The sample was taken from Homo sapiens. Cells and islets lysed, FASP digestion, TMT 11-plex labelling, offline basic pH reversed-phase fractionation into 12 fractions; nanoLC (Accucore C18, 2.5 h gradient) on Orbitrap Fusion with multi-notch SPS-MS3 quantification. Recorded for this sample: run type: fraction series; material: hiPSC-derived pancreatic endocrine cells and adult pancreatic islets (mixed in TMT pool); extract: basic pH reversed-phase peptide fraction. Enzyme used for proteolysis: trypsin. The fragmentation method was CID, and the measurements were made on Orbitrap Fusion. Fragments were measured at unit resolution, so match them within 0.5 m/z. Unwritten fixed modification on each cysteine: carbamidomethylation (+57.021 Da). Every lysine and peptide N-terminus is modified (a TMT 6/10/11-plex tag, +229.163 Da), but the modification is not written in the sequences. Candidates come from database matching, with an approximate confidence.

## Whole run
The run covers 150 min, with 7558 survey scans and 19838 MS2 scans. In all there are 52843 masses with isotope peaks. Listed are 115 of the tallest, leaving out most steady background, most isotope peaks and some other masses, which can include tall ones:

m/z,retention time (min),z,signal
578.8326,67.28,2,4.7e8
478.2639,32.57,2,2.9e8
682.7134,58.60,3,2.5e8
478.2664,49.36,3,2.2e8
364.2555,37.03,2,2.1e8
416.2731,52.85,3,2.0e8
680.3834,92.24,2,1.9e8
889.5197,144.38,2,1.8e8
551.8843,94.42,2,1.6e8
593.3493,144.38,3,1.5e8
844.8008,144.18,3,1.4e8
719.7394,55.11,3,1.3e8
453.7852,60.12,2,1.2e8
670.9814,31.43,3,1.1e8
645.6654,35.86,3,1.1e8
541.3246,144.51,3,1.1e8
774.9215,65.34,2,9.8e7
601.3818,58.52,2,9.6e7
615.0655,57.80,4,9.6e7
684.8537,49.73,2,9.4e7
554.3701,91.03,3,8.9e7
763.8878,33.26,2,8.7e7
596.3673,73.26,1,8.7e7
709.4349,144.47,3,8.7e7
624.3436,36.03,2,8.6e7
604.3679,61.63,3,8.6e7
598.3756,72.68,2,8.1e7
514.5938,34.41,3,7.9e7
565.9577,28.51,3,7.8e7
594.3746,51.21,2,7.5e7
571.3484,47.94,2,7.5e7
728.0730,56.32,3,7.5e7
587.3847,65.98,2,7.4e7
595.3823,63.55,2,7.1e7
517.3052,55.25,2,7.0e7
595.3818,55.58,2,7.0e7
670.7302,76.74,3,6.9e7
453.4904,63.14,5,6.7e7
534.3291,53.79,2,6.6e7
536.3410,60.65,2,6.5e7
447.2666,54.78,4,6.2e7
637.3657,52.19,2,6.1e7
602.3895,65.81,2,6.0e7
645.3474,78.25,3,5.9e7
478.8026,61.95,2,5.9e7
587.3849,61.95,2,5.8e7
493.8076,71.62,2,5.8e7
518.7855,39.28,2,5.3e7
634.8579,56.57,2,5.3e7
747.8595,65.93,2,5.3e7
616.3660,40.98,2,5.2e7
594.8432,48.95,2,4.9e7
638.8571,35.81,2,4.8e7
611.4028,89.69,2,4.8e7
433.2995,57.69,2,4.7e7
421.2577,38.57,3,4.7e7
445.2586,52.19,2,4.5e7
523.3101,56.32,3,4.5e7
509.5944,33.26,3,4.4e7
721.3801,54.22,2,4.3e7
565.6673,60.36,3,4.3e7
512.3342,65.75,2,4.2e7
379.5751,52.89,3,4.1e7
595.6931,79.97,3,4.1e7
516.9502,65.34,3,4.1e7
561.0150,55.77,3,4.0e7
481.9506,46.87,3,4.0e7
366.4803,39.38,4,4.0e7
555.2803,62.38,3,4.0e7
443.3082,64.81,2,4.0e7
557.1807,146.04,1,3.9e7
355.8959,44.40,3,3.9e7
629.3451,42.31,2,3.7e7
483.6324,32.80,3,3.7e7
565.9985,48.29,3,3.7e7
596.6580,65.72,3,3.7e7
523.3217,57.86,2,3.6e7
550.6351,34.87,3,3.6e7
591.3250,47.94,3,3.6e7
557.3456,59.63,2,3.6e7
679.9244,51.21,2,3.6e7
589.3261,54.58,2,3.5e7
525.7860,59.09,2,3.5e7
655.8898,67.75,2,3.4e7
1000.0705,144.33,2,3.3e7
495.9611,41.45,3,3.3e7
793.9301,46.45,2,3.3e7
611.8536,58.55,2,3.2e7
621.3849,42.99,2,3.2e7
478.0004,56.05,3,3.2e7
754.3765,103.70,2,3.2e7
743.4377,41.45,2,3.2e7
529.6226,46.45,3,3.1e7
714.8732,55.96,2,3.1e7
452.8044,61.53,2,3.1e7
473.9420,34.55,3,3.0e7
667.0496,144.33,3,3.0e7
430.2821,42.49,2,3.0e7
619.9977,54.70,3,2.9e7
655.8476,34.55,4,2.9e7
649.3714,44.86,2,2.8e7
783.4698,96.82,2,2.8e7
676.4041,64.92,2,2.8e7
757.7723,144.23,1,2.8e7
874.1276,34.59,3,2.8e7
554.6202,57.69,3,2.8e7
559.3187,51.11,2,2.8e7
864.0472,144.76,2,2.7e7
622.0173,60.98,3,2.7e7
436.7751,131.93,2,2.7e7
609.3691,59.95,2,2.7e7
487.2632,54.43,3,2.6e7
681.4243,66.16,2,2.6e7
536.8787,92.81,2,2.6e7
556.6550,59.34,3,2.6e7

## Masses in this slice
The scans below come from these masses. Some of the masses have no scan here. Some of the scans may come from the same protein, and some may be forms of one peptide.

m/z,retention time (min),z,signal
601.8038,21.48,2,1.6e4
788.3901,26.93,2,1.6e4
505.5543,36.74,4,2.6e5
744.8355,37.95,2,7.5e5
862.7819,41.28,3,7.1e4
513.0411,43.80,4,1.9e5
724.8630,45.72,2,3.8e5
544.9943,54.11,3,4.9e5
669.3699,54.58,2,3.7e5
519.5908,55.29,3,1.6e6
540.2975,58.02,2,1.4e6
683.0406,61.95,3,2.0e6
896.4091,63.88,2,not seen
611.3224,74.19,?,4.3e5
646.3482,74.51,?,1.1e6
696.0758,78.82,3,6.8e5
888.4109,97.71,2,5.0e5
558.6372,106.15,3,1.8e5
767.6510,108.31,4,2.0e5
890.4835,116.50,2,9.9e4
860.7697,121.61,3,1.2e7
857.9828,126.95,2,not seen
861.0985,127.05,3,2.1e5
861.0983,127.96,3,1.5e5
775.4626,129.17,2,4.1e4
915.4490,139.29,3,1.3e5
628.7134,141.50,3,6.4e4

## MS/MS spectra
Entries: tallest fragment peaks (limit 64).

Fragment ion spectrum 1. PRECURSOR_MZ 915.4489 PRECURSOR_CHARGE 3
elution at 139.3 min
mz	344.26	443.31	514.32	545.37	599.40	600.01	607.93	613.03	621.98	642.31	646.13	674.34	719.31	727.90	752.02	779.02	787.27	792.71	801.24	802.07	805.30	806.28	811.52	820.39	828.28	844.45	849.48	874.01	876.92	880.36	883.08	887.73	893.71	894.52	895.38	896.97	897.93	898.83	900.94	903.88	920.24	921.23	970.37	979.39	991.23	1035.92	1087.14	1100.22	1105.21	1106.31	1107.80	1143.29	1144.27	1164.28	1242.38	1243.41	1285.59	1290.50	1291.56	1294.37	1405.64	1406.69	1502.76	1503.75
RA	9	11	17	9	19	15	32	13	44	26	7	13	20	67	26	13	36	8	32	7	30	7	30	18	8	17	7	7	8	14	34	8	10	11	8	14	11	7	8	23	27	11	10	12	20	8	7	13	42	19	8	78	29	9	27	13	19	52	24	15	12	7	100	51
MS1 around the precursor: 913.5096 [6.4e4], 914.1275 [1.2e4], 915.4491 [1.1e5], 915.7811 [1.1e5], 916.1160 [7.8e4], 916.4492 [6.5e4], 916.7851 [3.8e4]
Identified fragments:
mz,ion
514.32,b3
545.37,y4
621.98,b9^2
642.31,b4
646.13,y10^2
674.34,y5
727.90,b11^2
752.02,y12^2
787.27,y6
801.24,b12^2 or y20^3
805.30,b5
806.28,b5 13C
820.39,y13^2
849.48,b13^2
903.88,y15-H2O^2
920.24,b6
921.23,b6 13C
970.37,y16^2 or b15-H2O^2
979.39,b15^2
991.23,b7
1035.92,b16^2
1100.22,b17^2
1105.21,b8
1106.31,b8 13C
1143.29,y9
1144.27,y9 13C
1164.28,b18^2
1242.38,b9
1243.41,b9 13C
1285.59,b20^2
1290.50,y10
1291.56,y10 13C
1405.64,y11
1406.69,y11 13C
1502.76,y12
1503.75,y12 13C
Interpretation: NVAQYN(+0.98)ANHPDFPMQIEQLER
Match probability: 90%
Alternatives: NVAQYNAN(+0.98)HPDFPMQIEQLER, probability 5%
Same sequence; the site is what is uncertain.
Source protein: Cytoplasmic dynein 1 heavy chain 1 (DYNC1H1, Q14204)

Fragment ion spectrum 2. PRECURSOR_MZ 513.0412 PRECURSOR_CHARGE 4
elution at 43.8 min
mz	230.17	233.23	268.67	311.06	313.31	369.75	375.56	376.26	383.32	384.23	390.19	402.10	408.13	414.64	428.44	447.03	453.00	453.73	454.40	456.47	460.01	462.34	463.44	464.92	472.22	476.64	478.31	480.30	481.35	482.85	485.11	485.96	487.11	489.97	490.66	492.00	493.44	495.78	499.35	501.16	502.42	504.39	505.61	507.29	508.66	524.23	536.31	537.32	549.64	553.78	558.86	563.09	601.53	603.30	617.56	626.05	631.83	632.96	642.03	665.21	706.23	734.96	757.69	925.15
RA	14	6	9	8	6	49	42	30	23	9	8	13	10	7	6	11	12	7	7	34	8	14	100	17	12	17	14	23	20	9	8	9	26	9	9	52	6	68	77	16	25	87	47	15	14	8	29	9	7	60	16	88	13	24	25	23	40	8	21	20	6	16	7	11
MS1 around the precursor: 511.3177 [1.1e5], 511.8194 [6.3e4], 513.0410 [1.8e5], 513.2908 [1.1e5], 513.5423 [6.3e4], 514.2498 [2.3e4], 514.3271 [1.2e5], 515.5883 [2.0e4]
Identified fragments:
mz,ion
268.67,y2^2
375.56,b6^3 or b5-H2O^2
376.26,y1
408.13,b7^3
414.64,y4^2
428.44,y6^3
454.40,y5-H2O^2
462.34,b2-H2O or b8^3
463.44,y5^2
480.30,b2
508.66,prec-H2O^4
524.23,y9^3
536.31,y2
537.32,y2 13C
558.86,b10^3
563.09,b6^2
642.03,y6^2
665.21,y3
706.23,y7^2
734.96,y8^2
757.69,b9^2
Interpretation: IHTGEKPYECK
Match probability: 45%
Alternatives: LHTGEKPYECK, probability 45%; THIGEKPYECK, probability 10%
Source protein: Zinc finger protein 345 (ZNF345, Q14585) (or a close relative)

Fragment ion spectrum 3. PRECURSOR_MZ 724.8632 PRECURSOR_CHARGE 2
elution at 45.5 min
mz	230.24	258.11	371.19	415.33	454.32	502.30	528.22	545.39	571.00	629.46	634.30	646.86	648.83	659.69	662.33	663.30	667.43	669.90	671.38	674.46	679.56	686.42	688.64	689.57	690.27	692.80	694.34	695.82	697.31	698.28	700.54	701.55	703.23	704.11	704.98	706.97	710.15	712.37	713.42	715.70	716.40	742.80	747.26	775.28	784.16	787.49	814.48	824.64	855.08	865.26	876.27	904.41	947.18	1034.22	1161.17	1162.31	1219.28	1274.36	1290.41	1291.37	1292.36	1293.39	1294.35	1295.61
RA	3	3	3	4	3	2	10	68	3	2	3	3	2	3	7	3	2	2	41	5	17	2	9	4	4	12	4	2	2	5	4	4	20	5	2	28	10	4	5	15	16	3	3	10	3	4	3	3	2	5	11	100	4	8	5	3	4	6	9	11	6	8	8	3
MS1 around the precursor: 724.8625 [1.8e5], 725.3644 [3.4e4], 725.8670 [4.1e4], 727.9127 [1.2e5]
Identified fragments:
mz,ion
415.33,b2
502.30,b3
528.22,y4-NH3
545.39,y4
634.30,a4
662.33,b4
663.30,b4 13C
715.70,prec-H2O^2
747.26,a5
775.28,b5
787.49,y6
876.27,a6
904.41,b6
1034.22,y8
1274.36,b9
Interpretation: GQSCLEPCLR
Match probability: 99%
Alternatives: -
Source protein: GATOR2 complex protein WDR59 (WDR59, Q6PJI9)

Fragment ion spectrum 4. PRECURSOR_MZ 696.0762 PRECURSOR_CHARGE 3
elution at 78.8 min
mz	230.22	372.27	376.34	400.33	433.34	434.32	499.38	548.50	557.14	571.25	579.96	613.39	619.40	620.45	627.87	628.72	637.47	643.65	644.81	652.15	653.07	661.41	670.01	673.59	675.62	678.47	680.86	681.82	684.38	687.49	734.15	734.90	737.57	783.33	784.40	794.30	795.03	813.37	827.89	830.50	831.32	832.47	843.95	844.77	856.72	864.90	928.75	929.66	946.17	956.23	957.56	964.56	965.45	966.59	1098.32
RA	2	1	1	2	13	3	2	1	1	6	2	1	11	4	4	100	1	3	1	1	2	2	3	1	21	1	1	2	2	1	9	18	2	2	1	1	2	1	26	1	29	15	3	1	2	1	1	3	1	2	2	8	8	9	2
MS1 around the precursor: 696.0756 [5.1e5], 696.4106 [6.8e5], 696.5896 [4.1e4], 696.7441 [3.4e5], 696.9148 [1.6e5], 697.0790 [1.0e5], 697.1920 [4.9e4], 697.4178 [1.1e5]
Identified fragments:
mz,ion
400.33,b2
433.34,y2
434.32,y2 13C
571.25,b7^2
619.40,y4
620.45,y4 13C
628.72,b8^2
684.38,b5
734.90,b10^2
827.89,b12^2
831.32,y6
832.47,y6 13C
843.95,y12^2
Interpretation: GIVNAVKDPDAN(+0.98)GK
Match probability: 99%
Alternatives: -
Source protein: NADH dehydrogenase [ubiquinone] 1 alpha subcomplex subunit 9, mitochondrial (NDUFA9, Q16795)

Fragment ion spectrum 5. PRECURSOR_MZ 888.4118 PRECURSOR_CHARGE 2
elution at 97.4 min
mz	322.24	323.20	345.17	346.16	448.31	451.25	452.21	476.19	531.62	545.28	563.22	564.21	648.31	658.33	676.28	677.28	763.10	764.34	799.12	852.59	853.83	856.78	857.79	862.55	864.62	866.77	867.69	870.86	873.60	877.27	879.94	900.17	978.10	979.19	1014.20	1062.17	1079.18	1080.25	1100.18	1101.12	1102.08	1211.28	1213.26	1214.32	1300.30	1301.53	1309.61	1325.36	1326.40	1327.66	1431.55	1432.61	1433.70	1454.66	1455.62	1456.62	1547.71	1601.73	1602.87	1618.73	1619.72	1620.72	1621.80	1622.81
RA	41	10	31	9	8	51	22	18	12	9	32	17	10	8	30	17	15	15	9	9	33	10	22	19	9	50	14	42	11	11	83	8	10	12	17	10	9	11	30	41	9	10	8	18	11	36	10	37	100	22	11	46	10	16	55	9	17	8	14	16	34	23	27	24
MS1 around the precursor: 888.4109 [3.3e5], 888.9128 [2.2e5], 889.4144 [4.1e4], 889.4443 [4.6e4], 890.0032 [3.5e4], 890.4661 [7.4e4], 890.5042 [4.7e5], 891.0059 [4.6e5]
Identified fragments:
mz,ion
322.24,y2
345.17,b1
448.31,a2
451.25,y3
476.19,b2
545.28,b3-H2O
563.22,b3
648.31,a4
658.33,b4-H2O
676.28,b4
677.28,b4 13C
877.27,b6
1431.55,y12
1454.66,b11
1601.73,b12
Interpretation: DMSISNTTMDEFR
Match probability: 99%
Alternatives: -
Source protein: Cullin-3 (CUL3, Q13618)

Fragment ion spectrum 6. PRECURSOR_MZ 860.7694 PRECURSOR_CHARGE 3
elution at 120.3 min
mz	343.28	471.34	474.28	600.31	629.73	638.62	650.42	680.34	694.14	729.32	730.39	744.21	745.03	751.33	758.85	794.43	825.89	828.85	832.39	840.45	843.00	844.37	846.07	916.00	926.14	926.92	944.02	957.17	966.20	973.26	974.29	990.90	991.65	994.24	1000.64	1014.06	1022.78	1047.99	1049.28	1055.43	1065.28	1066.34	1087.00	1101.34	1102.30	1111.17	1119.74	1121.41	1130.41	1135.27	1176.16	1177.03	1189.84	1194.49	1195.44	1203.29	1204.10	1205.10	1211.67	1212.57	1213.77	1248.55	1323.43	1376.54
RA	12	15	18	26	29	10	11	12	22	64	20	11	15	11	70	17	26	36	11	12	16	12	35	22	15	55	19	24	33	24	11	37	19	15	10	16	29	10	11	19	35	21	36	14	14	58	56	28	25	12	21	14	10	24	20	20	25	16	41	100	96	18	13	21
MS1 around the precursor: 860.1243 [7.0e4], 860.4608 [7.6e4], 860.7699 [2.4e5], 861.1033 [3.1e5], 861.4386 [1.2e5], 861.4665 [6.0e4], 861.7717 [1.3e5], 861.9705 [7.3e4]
Identified fragments:
mz,ion
343.28,b1
471.34,b2
600.31,b3
650.42,y5
694.14,b9^2
729.32,b4
730.39,b4 13C
751.33,y6
758.85,b10^2
832.39,a5
926.92,y15^2
966.20,b14^2
990.90,y16^2
1022.78,b15^2
1055.43,y17^2
1087.00,b16^2
1119.74,y18^2
1194.49,y10
1195.44,y10 13C
1323.43,y11
Interpretation: LQEEMLQREEAENTLQSFR
Match probability: 99%
Alternatives: -
Source protein: Vimentin (VIM, P08670)

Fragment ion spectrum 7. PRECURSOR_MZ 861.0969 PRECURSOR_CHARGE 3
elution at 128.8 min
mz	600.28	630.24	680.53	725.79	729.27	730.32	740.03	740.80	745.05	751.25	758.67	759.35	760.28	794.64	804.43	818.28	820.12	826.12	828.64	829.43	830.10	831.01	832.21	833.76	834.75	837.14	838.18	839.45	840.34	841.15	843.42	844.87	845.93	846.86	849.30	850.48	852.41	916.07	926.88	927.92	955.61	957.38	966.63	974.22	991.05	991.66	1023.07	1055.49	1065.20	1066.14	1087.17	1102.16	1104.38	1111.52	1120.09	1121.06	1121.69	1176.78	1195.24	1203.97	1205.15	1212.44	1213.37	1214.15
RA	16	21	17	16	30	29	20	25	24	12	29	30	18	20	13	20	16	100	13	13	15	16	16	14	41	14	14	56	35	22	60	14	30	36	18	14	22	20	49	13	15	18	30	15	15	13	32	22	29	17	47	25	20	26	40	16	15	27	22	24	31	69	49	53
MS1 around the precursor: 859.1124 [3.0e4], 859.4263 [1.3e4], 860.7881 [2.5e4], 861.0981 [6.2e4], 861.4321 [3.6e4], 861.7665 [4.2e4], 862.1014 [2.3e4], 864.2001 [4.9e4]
Compared with scan 6, this peptide measures about 0.98 Da heavier. Recurring here: scan 6's b4, b10^2, b14^2, b15^2, b16^2, y6, y15^2 and y18^2.
Identified fragments:
mz,ion
600.28,b3
729.27,b4
740.80,y12^2
751.25,y6
758.67,b10^2
916.07,b13^2
926.88,y15^2
955.61,b6-H2O
966.63,b14^2
991.66,y16^2
1023.07,b15^2
1087.17,b16^2
1120.09,y18^2
Interpretation: LQEEMLQREEAEN(+0.98)TLQSFR
Match probability: 60%
Alternatives: LQ(+0.98)EEMLQREEAENTLQSFR, probability 25%; LQEEMLQ(+0.98)REEAENTLQSFR, probability 10%
Same sequence; the site is what is uncertain.
Source protein: Vimentin (VIM, P08670)

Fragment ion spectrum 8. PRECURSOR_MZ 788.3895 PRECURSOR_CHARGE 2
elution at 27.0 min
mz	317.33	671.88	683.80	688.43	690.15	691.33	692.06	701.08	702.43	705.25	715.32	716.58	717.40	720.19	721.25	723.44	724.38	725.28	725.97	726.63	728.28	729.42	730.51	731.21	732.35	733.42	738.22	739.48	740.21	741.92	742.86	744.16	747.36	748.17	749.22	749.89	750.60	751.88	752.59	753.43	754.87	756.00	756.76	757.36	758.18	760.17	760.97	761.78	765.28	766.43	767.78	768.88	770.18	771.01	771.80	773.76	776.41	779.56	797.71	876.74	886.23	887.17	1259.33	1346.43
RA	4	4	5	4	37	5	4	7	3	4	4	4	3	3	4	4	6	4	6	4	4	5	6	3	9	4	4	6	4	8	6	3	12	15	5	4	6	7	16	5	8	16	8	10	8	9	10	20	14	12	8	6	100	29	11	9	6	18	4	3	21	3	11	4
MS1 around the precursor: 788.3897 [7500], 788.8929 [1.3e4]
Identified fragments:
mz,ion
690.15,y6
691.33,y6 13C
886.23,b7
887.17,b7 13C
1259.33,y12
Interpretation: SPASQADGQSGWR
Match probability: 90%
Alternatives: -
Source protein: Transcriptional repressor NF-X1 (NFX1, Q12986)

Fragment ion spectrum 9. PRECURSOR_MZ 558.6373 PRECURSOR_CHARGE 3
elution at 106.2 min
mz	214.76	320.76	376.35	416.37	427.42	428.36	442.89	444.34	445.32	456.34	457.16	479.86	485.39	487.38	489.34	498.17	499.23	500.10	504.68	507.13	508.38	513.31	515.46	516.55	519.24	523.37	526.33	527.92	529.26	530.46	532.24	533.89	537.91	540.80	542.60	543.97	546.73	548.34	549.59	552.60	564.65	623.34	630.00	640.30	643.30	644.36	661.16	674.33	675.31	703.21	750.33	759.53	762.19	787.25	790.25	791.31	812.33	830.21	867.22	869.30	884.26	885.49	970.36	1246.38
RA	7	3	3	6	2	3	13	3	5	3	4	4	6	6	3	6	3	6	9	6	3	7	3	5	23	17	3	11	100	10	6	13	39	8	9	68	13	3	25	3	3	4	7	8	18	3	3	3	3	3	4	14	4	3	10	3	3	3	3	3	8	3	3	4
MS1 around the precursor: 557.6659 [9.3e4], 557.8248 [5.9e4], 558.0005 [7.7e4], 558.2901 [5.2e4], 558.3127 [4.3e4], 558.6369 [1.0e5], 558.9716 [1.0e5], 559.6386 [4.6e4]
Identified fragments:
mz,ion
416.37,b2
428.36,y3
442.89,y7^2
444.34,b6^2
630.00,y10^2
640.30,y5
643.30,b4
644.36,b4 13C
750.33,b11^2
787.25,y6
790.25,b5
791.31,b5 13C
884.26,y7
Interpretation: ADNIFPFPDRPR
Match probability: 99%
Alternatives: -
Source protein: Cytoplasmic polyadenylation element-binding protein 4 (CPEB4, Q17RY0)

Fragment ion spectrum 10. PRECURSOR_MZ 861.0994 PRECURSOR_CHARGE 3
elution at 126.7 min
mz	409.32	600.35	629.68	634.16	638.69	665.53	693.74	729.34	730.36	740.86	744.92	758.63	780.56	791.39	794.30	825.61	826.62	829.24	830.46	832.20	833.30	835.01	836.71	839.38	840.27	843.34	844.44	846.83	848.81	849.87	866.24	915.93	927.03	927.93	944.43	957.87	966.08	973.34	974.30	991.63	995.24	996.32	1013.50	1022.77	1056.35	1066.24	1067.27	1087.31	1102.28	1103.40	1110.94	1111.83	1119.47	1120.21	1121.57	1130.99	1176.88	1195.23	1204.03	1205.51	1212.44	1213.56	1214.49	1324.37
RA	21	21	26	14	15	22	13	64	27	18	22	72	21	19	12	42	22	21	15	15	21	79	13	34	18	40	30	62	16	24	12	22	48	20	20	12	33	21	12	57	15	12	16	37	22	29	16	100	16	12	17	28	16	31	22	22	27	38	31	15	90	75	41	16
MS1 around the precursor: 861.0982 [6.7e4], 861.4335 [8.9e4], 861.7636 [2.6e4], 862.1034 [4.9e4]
Compared with scan 6, this peptide measures about 0.99 Da heavier. Shared peaks include scan 6's b4, b9^2, b10^2, b14^2, b15^2, b16^2, y15^2 and y18^2.
Identified fragments:
mz,ion
600.35,b3
634.16,y5-NH3
693.74,b9^2
729.34,b4
730.36,b4 13C
740.86,y12^2
758.63,b10^2
866.24,y7
927.03,y15^2
966.08,b14^2
973.34,b6
974.30,b6 13C
991.63,y16^2
995.24,y8
996.32,y8 13C
1013.50,b15-H2O^2
1022.77,b15^2
1066.24,y9
1067.27,y9 13C
1087.31,b16^2
1120.21,y18^2
1121.57,b17-H2O^2
1195.23,y10
1204.03,b18^2
1324.37,y11
Interpretation: LQEEMLQREEAENTLQ(+0.98)SFR
Match probability: 65%
Alternatives: LQEEMLQREEAEN(+0.98)TLQSFR, probability 35%
Same sequence; the site is what is uncertain.
Source protein: Vimentin (VIM, P08670)

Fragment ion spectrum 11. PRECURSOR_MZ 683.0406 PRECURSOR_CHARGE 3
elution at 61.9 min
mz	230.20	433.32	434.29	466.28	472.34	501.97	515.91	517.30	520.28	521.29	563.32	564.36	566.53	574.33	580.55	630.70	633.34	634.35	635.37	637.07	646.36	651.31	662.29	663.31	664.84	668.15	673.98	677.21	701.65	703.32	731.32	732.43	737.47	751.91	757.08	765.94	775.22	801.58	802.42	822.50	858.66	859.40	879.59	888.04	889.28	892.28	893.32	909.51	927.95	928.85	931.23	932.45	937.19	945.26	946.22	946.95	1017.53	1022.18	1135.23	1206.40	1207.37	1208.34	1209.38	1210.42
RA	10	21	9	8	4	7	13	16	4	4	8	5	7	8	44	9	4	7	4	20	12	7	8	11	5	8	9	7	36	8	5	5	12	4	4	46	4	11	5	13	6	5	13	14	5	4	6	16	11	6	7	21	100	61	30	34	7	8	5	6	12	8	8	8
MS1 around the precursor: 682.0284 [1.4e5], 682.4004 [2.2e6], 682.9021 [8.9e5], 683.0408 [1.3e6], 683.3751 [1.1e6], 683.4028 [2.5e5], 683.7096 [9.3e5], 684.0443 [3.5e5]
Identified fragments:
mz,ion
466.28,b4^2
515.91,b5^2
517.30,y4
574.33,b3
580.55,b6^2
637.07,b7^2
646.36,y5
677.21,prec-H2O^3
701.65,b8^2
737.47,y10^2
765.94,b9^2
775.22,y6
822.50,b10^2
879.59,b11^2
927.95,b12-H2O^2
937.19,b12^2
1017.53,y8
Interpretation: TNEKVELQ(+0.98)ELNDR
Match probability: 99%
Alternatives: -
Source protein: Vimentin (VIM, P08670) (or a close relative)

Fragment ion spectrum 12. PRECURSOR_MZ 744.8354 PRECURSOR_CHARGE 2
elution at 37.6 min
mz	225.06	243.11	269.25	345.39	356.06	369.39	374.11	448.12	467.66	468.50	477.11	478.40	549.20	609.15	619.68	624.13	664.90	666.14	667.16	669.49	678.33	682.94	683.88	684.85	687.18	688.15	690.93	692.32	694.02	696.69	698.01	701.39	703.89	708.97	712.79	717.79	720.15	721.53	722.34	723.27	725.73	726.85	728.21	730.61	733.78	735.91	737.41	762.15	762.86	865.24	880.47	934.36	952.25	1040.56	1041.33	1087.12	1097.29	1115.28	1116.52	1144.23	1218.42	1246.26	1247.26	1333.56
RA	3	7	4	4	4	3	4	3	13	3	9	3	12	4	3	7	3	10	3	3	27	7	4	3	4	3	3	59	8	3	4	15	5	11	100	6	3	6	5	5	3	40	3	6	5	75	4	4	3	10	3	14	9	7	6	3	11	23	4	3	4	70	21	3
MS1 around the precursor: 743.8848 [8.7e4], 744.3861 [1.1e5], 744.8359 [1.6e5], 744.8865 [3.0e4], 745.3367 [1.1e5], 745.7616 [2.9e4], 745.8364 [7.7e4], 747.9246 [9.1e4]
Identified fragments:
mz,ion
225.06,y2-H2O
243.11,y2
356.06,y3-H2O
374.11,y3
609.15,b3
624.13,y5
666.14,b4
667.16,b4 13C
692.32,b10^2
735.91,prec-H2O^2
865.24,b6
934.36,b7-H2O
952.25,b7
1097.29,b8-H2O
1115.28,b8
1144.23,y10
1218.42,a9
1246.26,b9
1247.26,b9 13C
Interpretation: DYTGAQSYMHS
Match probability: 99%
Alternatives: -
Source protein: Isoform 3 of Myelin protein zero-like protein 1 (MPZL1, O95297-3)

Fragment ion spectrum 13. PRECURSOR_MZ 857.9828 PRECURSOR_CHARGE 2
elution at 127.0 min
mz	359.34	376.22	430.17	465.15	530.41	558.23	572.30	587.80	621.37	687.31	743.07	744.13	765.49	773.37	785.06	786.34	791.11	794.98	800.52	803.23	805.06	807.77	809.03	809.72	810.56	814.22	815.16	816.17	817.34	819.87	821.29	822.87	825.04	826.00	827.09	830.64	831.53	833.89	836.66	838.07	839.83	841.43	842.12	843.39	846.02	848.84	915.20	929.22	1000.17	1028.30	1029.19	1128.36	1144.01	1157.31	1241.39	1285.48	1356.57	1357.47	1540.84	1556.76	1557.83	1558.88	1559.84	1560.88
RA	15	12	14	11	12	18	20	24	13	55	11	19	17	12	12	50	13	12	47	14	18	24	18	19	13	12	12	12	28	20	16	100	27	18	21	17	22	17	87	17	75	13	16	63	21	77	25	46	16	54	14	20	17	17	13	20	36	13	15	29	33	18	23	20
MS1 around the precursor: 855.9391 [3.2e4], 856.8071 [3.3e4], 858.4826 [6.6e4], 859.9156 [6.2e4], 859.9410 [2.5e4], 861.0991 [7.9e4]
Identified fragments:
mz,ion
430.17,b2
558.23,b3
687.31,b4
786.34,y7
800.52,b5
848.84,prec-H2O^2
915.20,y8
929.22,b6
1000.17,b7
1028.30,y9
1029.19,y9 13C
1128.36,b8
1157.31,y10
1241.39,b9
1285.48,y11
1356.57,y12
1357.47,y12 13C
1540.84,b12
Interpretation: EAQELEAQLSLVR
Match probability: 99%
Alternatives: -
Source protein: Pleckstrin homology domain-containing family M member 2 (PLEKHM2, Q8IWE5)

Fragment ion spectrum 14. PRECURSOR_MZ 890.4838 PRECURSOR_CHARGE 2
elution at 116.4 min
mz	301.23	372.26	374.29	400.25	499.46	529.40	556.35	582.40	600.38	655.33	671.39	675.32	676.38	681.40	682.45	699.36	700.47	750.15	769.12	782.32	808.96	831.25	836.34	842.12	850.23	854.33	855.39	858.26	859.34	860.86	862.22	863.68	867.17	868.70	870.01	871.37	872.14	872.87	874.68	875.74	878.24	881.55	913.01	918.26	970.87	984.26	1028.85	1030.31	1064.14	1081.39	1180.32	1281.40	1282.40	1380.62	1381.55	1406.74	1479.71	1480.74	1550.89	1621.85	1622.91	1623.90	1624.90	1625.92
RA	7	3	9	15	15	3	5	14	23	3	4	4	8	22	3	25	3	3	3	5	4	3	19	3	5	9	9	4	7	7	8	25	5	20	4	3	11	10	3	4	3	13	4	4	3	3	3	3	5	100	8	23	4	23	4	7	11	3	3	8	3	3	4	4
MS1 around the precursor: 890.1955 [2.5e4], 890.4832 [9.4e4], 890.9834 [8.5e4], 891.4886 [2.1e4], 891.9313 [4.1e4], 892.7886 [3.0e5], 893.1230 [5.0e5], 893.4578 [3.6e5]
Identified fragments: none made
Interpretation: no confident match

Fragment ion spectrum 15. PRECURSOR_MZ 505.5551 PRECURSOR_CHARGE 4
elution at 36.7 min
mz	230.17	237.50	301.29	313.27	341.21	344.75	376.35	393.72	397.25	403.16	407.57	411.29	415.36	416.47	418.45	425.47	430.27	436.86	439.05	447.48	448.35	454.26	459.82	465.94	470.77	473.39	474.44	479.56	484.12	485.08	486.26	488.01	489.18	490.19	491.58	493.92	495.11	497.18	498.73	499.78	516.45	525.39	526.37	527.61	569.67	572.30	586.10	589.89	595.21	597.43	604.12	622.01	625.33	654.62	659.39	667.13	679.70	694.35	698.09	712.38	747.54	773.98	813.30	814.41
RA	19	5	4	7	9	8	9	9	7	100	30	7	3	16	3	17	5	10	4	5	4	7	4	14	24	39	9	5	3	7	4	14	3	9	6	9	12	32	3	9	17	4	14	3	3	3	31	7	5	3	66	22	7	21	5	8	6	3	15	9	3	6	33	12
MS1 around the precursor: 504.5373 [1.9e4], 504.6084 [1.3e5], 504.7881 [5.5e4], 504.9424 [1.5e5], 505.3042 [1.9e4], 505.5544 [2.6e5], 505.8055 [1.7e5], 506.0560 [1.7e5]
Identified fragments:
mz,ion
301.29,b1
376.35,y1
403.16,b7^3
407.57,y6^2
416.47,b6-H2O^2
425.47,b6^2
436.86,y8^3
465.94,y9^3
473.39,y2
474.44,y2 13C
516.45,b11^3
526.37,b3
586.10,y7^2
604.12,b7^2
625.33,b4
654.62,y8^2
659.39,y4
698.09,y9^2
712.38,b5
747.54,y10^2
773.98,b11^2
813.30,y6
814.41,y6 13C
Interpretation: APQVSHKPGGEPK
Match probability: 99%
Alternatives: -
Source protein: Cytoplasmic dynein 1 heavy chain 1 (DYNC1H1, Q14204)

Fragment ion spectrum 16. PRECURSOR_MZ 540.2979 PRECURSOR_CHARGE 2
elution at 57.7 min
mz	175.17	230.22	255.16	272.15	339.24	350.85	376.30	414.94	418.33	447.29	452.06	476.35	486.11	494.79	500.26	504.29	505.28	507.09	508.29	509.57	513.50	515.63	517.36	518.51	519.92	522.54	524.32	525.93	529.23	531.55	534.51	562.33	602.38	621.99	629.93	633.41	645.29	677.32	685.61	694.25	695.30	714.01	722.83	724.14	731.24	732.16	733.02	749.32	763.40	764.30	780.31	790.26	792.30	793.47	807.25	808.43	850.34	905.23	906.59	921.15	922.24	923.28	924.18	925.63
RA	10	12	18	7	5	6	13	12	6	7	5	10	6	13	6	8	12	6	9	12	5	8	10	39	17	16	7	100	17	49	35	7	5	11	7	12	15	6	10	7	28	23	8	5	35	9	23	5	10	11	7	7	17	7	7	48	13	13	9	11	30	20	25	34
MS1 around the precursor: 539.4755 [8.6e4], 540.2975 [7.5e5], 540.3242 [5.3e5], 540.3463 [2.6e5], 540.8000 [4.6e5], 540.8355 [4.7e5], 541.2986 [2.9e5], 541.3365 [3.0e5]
Identified fragments:
mz,ion
175.17,y1
255.16,y2-NH3
272.15,y2
447.29,b2
486.11,y4
531.55,prec-H2O^2
633.41,y5
677.32,b4-H2O
695.30,b4
780.31,a5
790.26,b5-H2O
808.43,b5
Interpretation: GCFTLPR
Match probability: 99%
Alternatives: -
Source protein: Segment polarity protein dishevelled homolog DVL-3 (DVL3, Q92997)

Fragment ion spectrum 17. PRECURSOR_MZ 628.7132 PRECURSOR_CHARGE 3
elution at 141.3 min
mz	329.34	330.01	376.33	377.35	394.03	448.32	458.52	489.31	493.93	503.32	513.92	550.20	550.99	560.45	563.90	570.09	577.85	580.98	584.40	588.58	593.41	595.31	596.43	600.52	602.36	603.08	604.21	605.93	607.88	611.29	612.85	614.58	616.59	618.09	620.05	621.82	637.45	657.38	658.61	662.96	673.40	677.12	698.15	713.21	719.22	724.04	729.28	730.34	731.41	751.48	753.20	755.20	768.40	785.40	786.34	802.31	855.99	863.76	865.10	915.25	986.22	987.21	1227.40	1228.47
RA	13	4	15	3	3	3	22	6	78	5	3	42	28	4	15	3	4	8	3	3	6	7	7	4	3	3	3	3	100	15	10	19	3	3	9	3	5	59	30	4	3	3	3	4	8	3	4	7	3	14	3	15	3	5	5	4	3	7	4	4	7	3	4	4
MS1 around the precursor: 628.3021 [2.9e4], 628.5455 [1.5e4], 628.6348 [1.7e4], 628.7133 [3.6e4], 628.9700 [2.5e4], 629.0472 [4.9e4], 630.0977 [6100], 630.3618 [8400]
Identified fragments:
mz,ion
329.34,y4^2
376.33,y1
377.35,y1 13C
458.52,b7^2
489.31,y2
493.93,b8^2
550.20,b9^2
560.45,y3
602.36,b4
614.58,b10^2
657.38,y4
662.96,b11^2
673.40,b5
755.20,b13^2
768.40,y5-NH3
802.31,b6
Interpretation: GDVTAQ(+0.98)IALQPALK
Match probability: 80%
Alternatives: another sequence or form, probability 20%
Source protein: Superoxide dismutase [Mn], mitochondrial (SOD2, P04179), if the peptide is right

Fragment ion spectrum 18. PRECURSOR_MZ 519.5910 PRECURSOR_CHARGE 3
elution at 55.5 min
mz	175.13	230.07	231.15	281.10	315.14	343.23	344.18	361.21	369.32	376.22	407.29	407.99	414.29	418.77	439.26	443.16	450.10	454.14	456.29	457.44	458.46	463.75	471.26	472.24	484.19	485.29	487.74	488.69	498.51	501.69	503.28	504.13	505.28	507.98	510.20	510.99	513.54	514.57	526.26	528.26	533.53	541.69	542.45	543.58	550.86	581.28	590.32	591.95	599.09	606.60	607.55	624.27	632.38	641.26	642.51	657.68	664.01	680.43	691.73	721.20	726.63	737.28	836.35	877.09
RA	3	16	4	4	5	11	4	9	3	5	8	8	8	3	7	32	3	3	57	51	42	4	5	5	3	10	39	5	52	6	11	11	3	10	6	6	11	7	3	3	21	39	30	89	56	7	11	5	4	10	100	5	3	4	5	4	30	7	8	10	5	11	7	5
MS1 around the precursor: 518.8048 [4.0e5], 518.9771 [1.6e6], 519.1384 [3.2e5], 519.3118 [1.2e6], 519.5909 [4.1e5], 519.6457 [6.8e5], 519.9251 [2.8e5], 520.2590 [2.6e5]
Identified fragments:
mz,ion
175.13,y1
361.21,y5^2
418.77,b6^2
439.26,y7^2
443.16,y3
513.54,prec-H2O^3
581.28,b3
590.32,y4
680.43,b4
691.73,b10^2
721.20,y5
737.28,b5
836.35,b6
Interpretation: SYTVGVMM(+15.99)MHR
Match probability: 80%
Alternatives: SYTVGVMMM(+15.99)HR, probability 5%; another sequence or form, probability 15%
Same sequence; the site is what is uncertain.
Source protein: Serpin H1 (SERPINH1, P50454)

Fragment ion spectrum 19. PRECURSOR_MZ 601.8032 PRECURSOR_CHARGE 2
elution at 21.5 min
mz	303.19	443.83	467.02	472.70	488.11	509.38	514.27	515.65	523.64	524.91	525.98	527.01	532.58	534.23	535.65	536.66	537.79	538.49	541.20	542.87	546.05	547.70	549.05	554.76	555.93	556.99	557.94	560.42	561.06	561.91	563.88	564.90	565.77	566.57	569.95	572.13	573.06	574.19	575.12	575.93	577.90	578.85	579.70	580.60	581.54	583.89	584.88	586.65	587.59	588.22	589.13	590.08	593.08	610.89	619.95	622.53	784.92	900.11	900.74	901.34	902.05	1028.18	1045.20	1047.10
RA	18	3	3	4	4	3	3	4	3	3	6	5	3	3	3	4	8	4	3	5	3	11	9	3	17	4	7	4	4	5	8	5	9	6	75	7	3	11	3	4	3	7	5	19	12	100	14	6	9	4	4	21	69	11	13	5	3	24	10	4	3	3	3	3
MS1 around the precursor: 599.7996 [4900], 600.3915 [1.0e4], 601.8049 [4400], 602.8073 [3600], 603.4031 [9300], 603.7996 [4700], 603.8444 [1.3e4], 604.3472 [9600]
Identified fragments:
mz,ion
303.19,y3
593.08,prec-H2O^2
622.53,b4
900.74,b6
Interpretation: AGTYYDGAR
Match probability: 90%
Alternatives: -
Source protein: Signal peptide, CUB and EGF-like domain-containing protein 2 (SCUBE2, Q9NQ36)

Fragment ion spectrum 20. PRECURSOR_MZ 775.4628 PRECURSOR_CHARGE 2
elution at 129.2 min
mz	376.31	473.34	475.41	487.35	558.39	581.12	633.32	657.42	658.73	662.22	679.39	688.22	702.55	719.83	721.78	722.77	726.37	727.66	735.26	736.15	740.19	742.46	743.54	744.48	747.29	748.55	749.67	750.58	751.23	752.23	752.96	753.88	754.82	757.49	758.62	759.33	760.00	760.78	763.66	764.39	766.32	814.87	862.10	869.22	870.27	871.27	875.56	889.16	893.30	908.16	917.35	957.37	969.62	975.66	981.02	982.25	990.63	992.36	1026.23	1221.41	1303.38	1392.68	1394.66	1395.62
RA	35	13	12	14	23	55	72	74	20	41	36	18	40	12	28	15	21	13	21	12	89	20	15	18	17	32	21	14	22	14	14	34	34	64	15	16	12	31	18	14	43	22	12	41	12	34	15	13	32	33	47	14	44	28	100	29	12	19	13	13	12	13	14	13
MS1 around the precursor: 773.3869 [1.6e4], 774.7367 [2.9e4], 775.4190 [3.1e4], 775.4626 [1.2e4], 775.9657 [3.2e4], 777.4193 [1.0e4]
Identified fragments:
mz,ion
376.31,y1
487.35,b3
558.39,b4
633.32,y3
657.42,b5
766.32,prec-H2O^2
893.30,y5
917.35,b7
992.36,y6
Interpretation: VASAVLFPCK
Match probability: 99%
Alternatives: -
Source protein: E3 ubiquitin-protein ligase SIAH2 (SIAH2, O43255)

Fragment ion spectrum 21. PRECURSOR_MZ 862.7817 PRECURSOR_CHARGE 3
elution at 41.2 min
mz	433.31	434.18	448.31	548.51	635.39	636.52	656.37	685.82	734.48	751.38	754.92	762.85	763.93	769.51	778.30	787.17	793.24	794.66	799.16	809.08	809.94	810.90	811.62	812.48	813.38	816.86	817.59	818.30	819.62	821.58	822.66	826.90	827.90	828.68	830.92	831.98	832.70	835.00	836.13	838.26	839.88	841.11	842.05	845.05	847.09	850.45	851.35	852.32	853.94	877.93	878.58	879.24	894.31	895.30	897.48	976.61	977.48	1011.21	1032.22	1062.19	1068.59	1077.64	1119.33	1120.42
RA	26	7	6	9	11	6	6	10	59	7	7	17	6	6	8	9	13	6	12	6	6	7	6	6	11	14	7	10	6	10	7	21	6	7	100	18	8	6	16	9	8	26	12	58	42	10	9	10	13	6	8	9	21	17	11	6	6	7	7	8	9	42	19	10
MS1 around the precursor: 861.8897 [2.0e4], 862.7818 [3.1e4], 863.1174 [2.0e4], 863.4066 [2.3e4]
Identified fragments:
mz,ion
433.31,y2
434.18,y2 13C
635.39,y4
656.37,b4
685.82,b12^2 or y12^2
762.85,y14^2
778.30,b14^2
793.24,b5
821.58,b15^2
847.09,y16^2
878.58,b16^2
894.31,b6
897.48,y17^2
976.61,b18^2
1068.59,b20-H2O^2
1077.64,b20^2
1119.33,y9 or b9
Interpretation: SQPNHTPAGPPGPSSNPVSN(+0.98)GK
Match probability: 95%
Alternatives: -
Source protein: SOSS complex subunit B1 (NABP2, Q9BQ15)

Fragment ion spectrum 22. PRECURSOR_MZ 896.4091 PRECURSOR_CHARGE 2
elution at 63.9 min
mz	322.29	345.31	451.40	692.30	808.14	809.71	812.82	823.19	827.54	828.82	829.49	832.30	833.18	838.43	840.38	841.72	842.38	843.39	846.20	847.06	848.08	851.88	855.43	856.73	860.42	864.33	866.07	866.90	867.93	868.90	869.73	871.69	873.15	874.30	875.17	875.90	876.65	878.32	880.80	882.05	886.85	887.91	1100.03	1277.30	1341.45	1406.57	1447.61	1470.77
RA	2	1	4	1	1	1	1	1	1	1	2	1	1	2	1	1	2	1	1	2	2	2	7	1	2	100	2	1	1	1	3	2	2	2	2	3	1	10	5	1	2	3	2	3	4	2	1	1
Identified fragments:
mz,ion
451.40,y3
875.17,b6-H2O
1341.45,b10
Interpretation: DM(+15.99)SISNTTMDEFR
Match probability: 85%
Alternatives: another sequence or form, probability 15%
Source protein: Cullin-3 (CUL3, Q13618)

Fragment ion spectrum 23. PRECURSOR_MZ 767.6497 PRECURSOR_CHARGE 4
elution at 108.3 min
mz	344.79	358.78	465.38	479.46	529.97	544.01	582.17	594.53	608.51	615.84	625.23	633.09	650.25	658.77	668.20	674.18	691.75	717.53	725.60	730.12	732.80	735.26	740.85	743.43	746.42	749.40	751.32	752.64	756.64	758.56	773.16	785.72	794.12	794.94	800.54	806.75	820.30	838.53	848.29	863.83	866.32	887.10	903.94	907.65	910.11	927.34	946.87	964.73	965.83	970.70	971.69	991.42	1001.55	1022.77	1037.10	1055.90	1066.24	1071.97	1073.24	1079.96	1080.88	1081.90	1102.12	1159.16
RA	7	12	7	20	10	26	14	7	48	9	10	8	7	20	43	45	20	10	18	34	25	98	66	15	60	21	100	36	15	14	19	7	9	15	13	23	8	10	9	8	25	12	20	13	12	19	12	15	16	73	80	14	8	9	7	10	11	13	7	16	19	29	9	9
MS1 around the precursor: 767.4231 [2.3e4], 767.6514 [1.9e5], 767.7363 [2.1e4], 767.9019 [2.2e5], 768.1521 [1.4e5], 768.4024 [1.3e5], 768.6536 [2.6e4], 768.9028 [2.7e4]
Compared with scan 6, the neutral mass is about 487.28 Da heavier. The peaks in common include that scan's y5, y6, y15^2 and y17^2.
Identified fragments:
mz,ion
358.78,b2^2
479.46,b4^2
544.01,b5^2
608.51,b6^2
625.23,b11^3
650.25,y5
668.20,b12^3
674.18,b7^2
740.85,y12^2
751.32,y6
866.32,y7
927.34,y15^2
991.42,y16^2
1001.55,b12^2
1037.10,b13^2
1055.90,y17^2
1159.16,b15^2
Interpretation: EKLQEEMLQREEAEN(+0.98)TLQSFR
Match probability: 95%
Alternatives: -
Source protein: Vimentin (VIM, P08670)

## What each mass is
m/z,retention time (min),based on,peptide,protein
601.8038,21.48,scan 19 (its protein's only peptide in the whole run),AGTYYDGAR,SCUBE2 (rests on one peptide)
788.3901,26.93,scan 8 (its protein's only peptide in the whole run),SPASQADGQSGWR,NFX1 (rests on one peptide)
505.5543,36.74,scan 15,APQVSHKPGGEPK,DYNC1H1
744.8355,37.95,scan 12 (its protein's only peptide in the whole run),DYTGAQSYMHS,MPZL1 (rests on one peptide)
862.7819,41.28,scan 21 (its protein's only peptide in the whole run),SQPNHTPAGPPGPSSNPVSN(+0.98)GK,NABP2 (rests on one peptide)
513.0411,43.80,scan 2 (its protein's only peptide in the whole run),IHTGEKPYECK (I or L uncertain),ZNF345 (or a close relative) (rests on one peptide)
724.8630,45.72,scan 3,GQSCLEPCLR,WDR59
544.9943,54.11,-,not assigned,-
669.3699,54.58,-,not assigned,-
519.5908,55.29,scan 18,SYTVGVMM(+15.99)MHR (site uncertain),SERPINH1
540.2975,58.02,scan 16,GCFTLPR,DVL3
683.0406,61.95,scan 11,TNEKVELQ(+0.98)ELNDR,VIM (or a close relative)
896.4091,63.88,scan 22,DM(+15.99)SISNTTMDEFR,CUL3
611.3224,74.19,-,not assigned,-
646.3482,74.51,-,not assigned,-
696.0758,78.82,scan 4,GIVNAVKDPDAN(+0.98)GK,NDUFA9
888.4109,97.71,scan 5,DMSISNTTMDEFR,CUL3
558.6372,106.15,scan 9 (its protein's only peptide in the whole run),ADNIFPFPDRPR,CPEB4 (rests on one peptide)
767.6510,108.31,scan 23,EKLQEEMLQREEAEN(+0.98)TLQSFR,VIM
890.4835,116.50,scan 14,not assigned,-
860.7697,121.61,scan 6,LQEEMLQREEAENTLQSFR,VIM
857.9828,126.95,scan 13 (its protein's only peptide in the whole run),EAQELEAQLSLVR,PLEKHM2 (rests on one peptide)
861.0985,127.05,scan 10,LQEEMLQREEAENTLQ(+0.98)SFR (site uncertain),VIM
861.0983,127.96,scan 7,LQEEMLQREEAEN(+0.98)TLQSFR (site uncertain),VIM
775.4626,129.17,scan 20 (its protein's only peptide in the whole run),VASAVLFPCK,SIAH2 (rests on one peptide)
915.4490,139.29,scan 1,NVAQYN(+0.98)ANHPDFPMQIEQLER (site uncertain),DYNC1H1
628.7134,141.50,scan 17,GDVTAQ(+0.98)IALQPALK (uncertain),"SOD2, if the peptide is right"

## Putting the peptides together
- Scans 1 and 15: 2 peptides of Cytoplasmic dynein 1 heavy chain 1 (DYNC1H1, Q14204). These scans cover residues 942-954 and 2468-2488 of its 4646 residues.
- Scans 6, 7, 10, 11 and 23: 3 peptides of Vimentin (VIM, P08670). These scans cover residues 101-113 and 187-207 of its 466 residues. 1 of the peptides could also come from a close relative.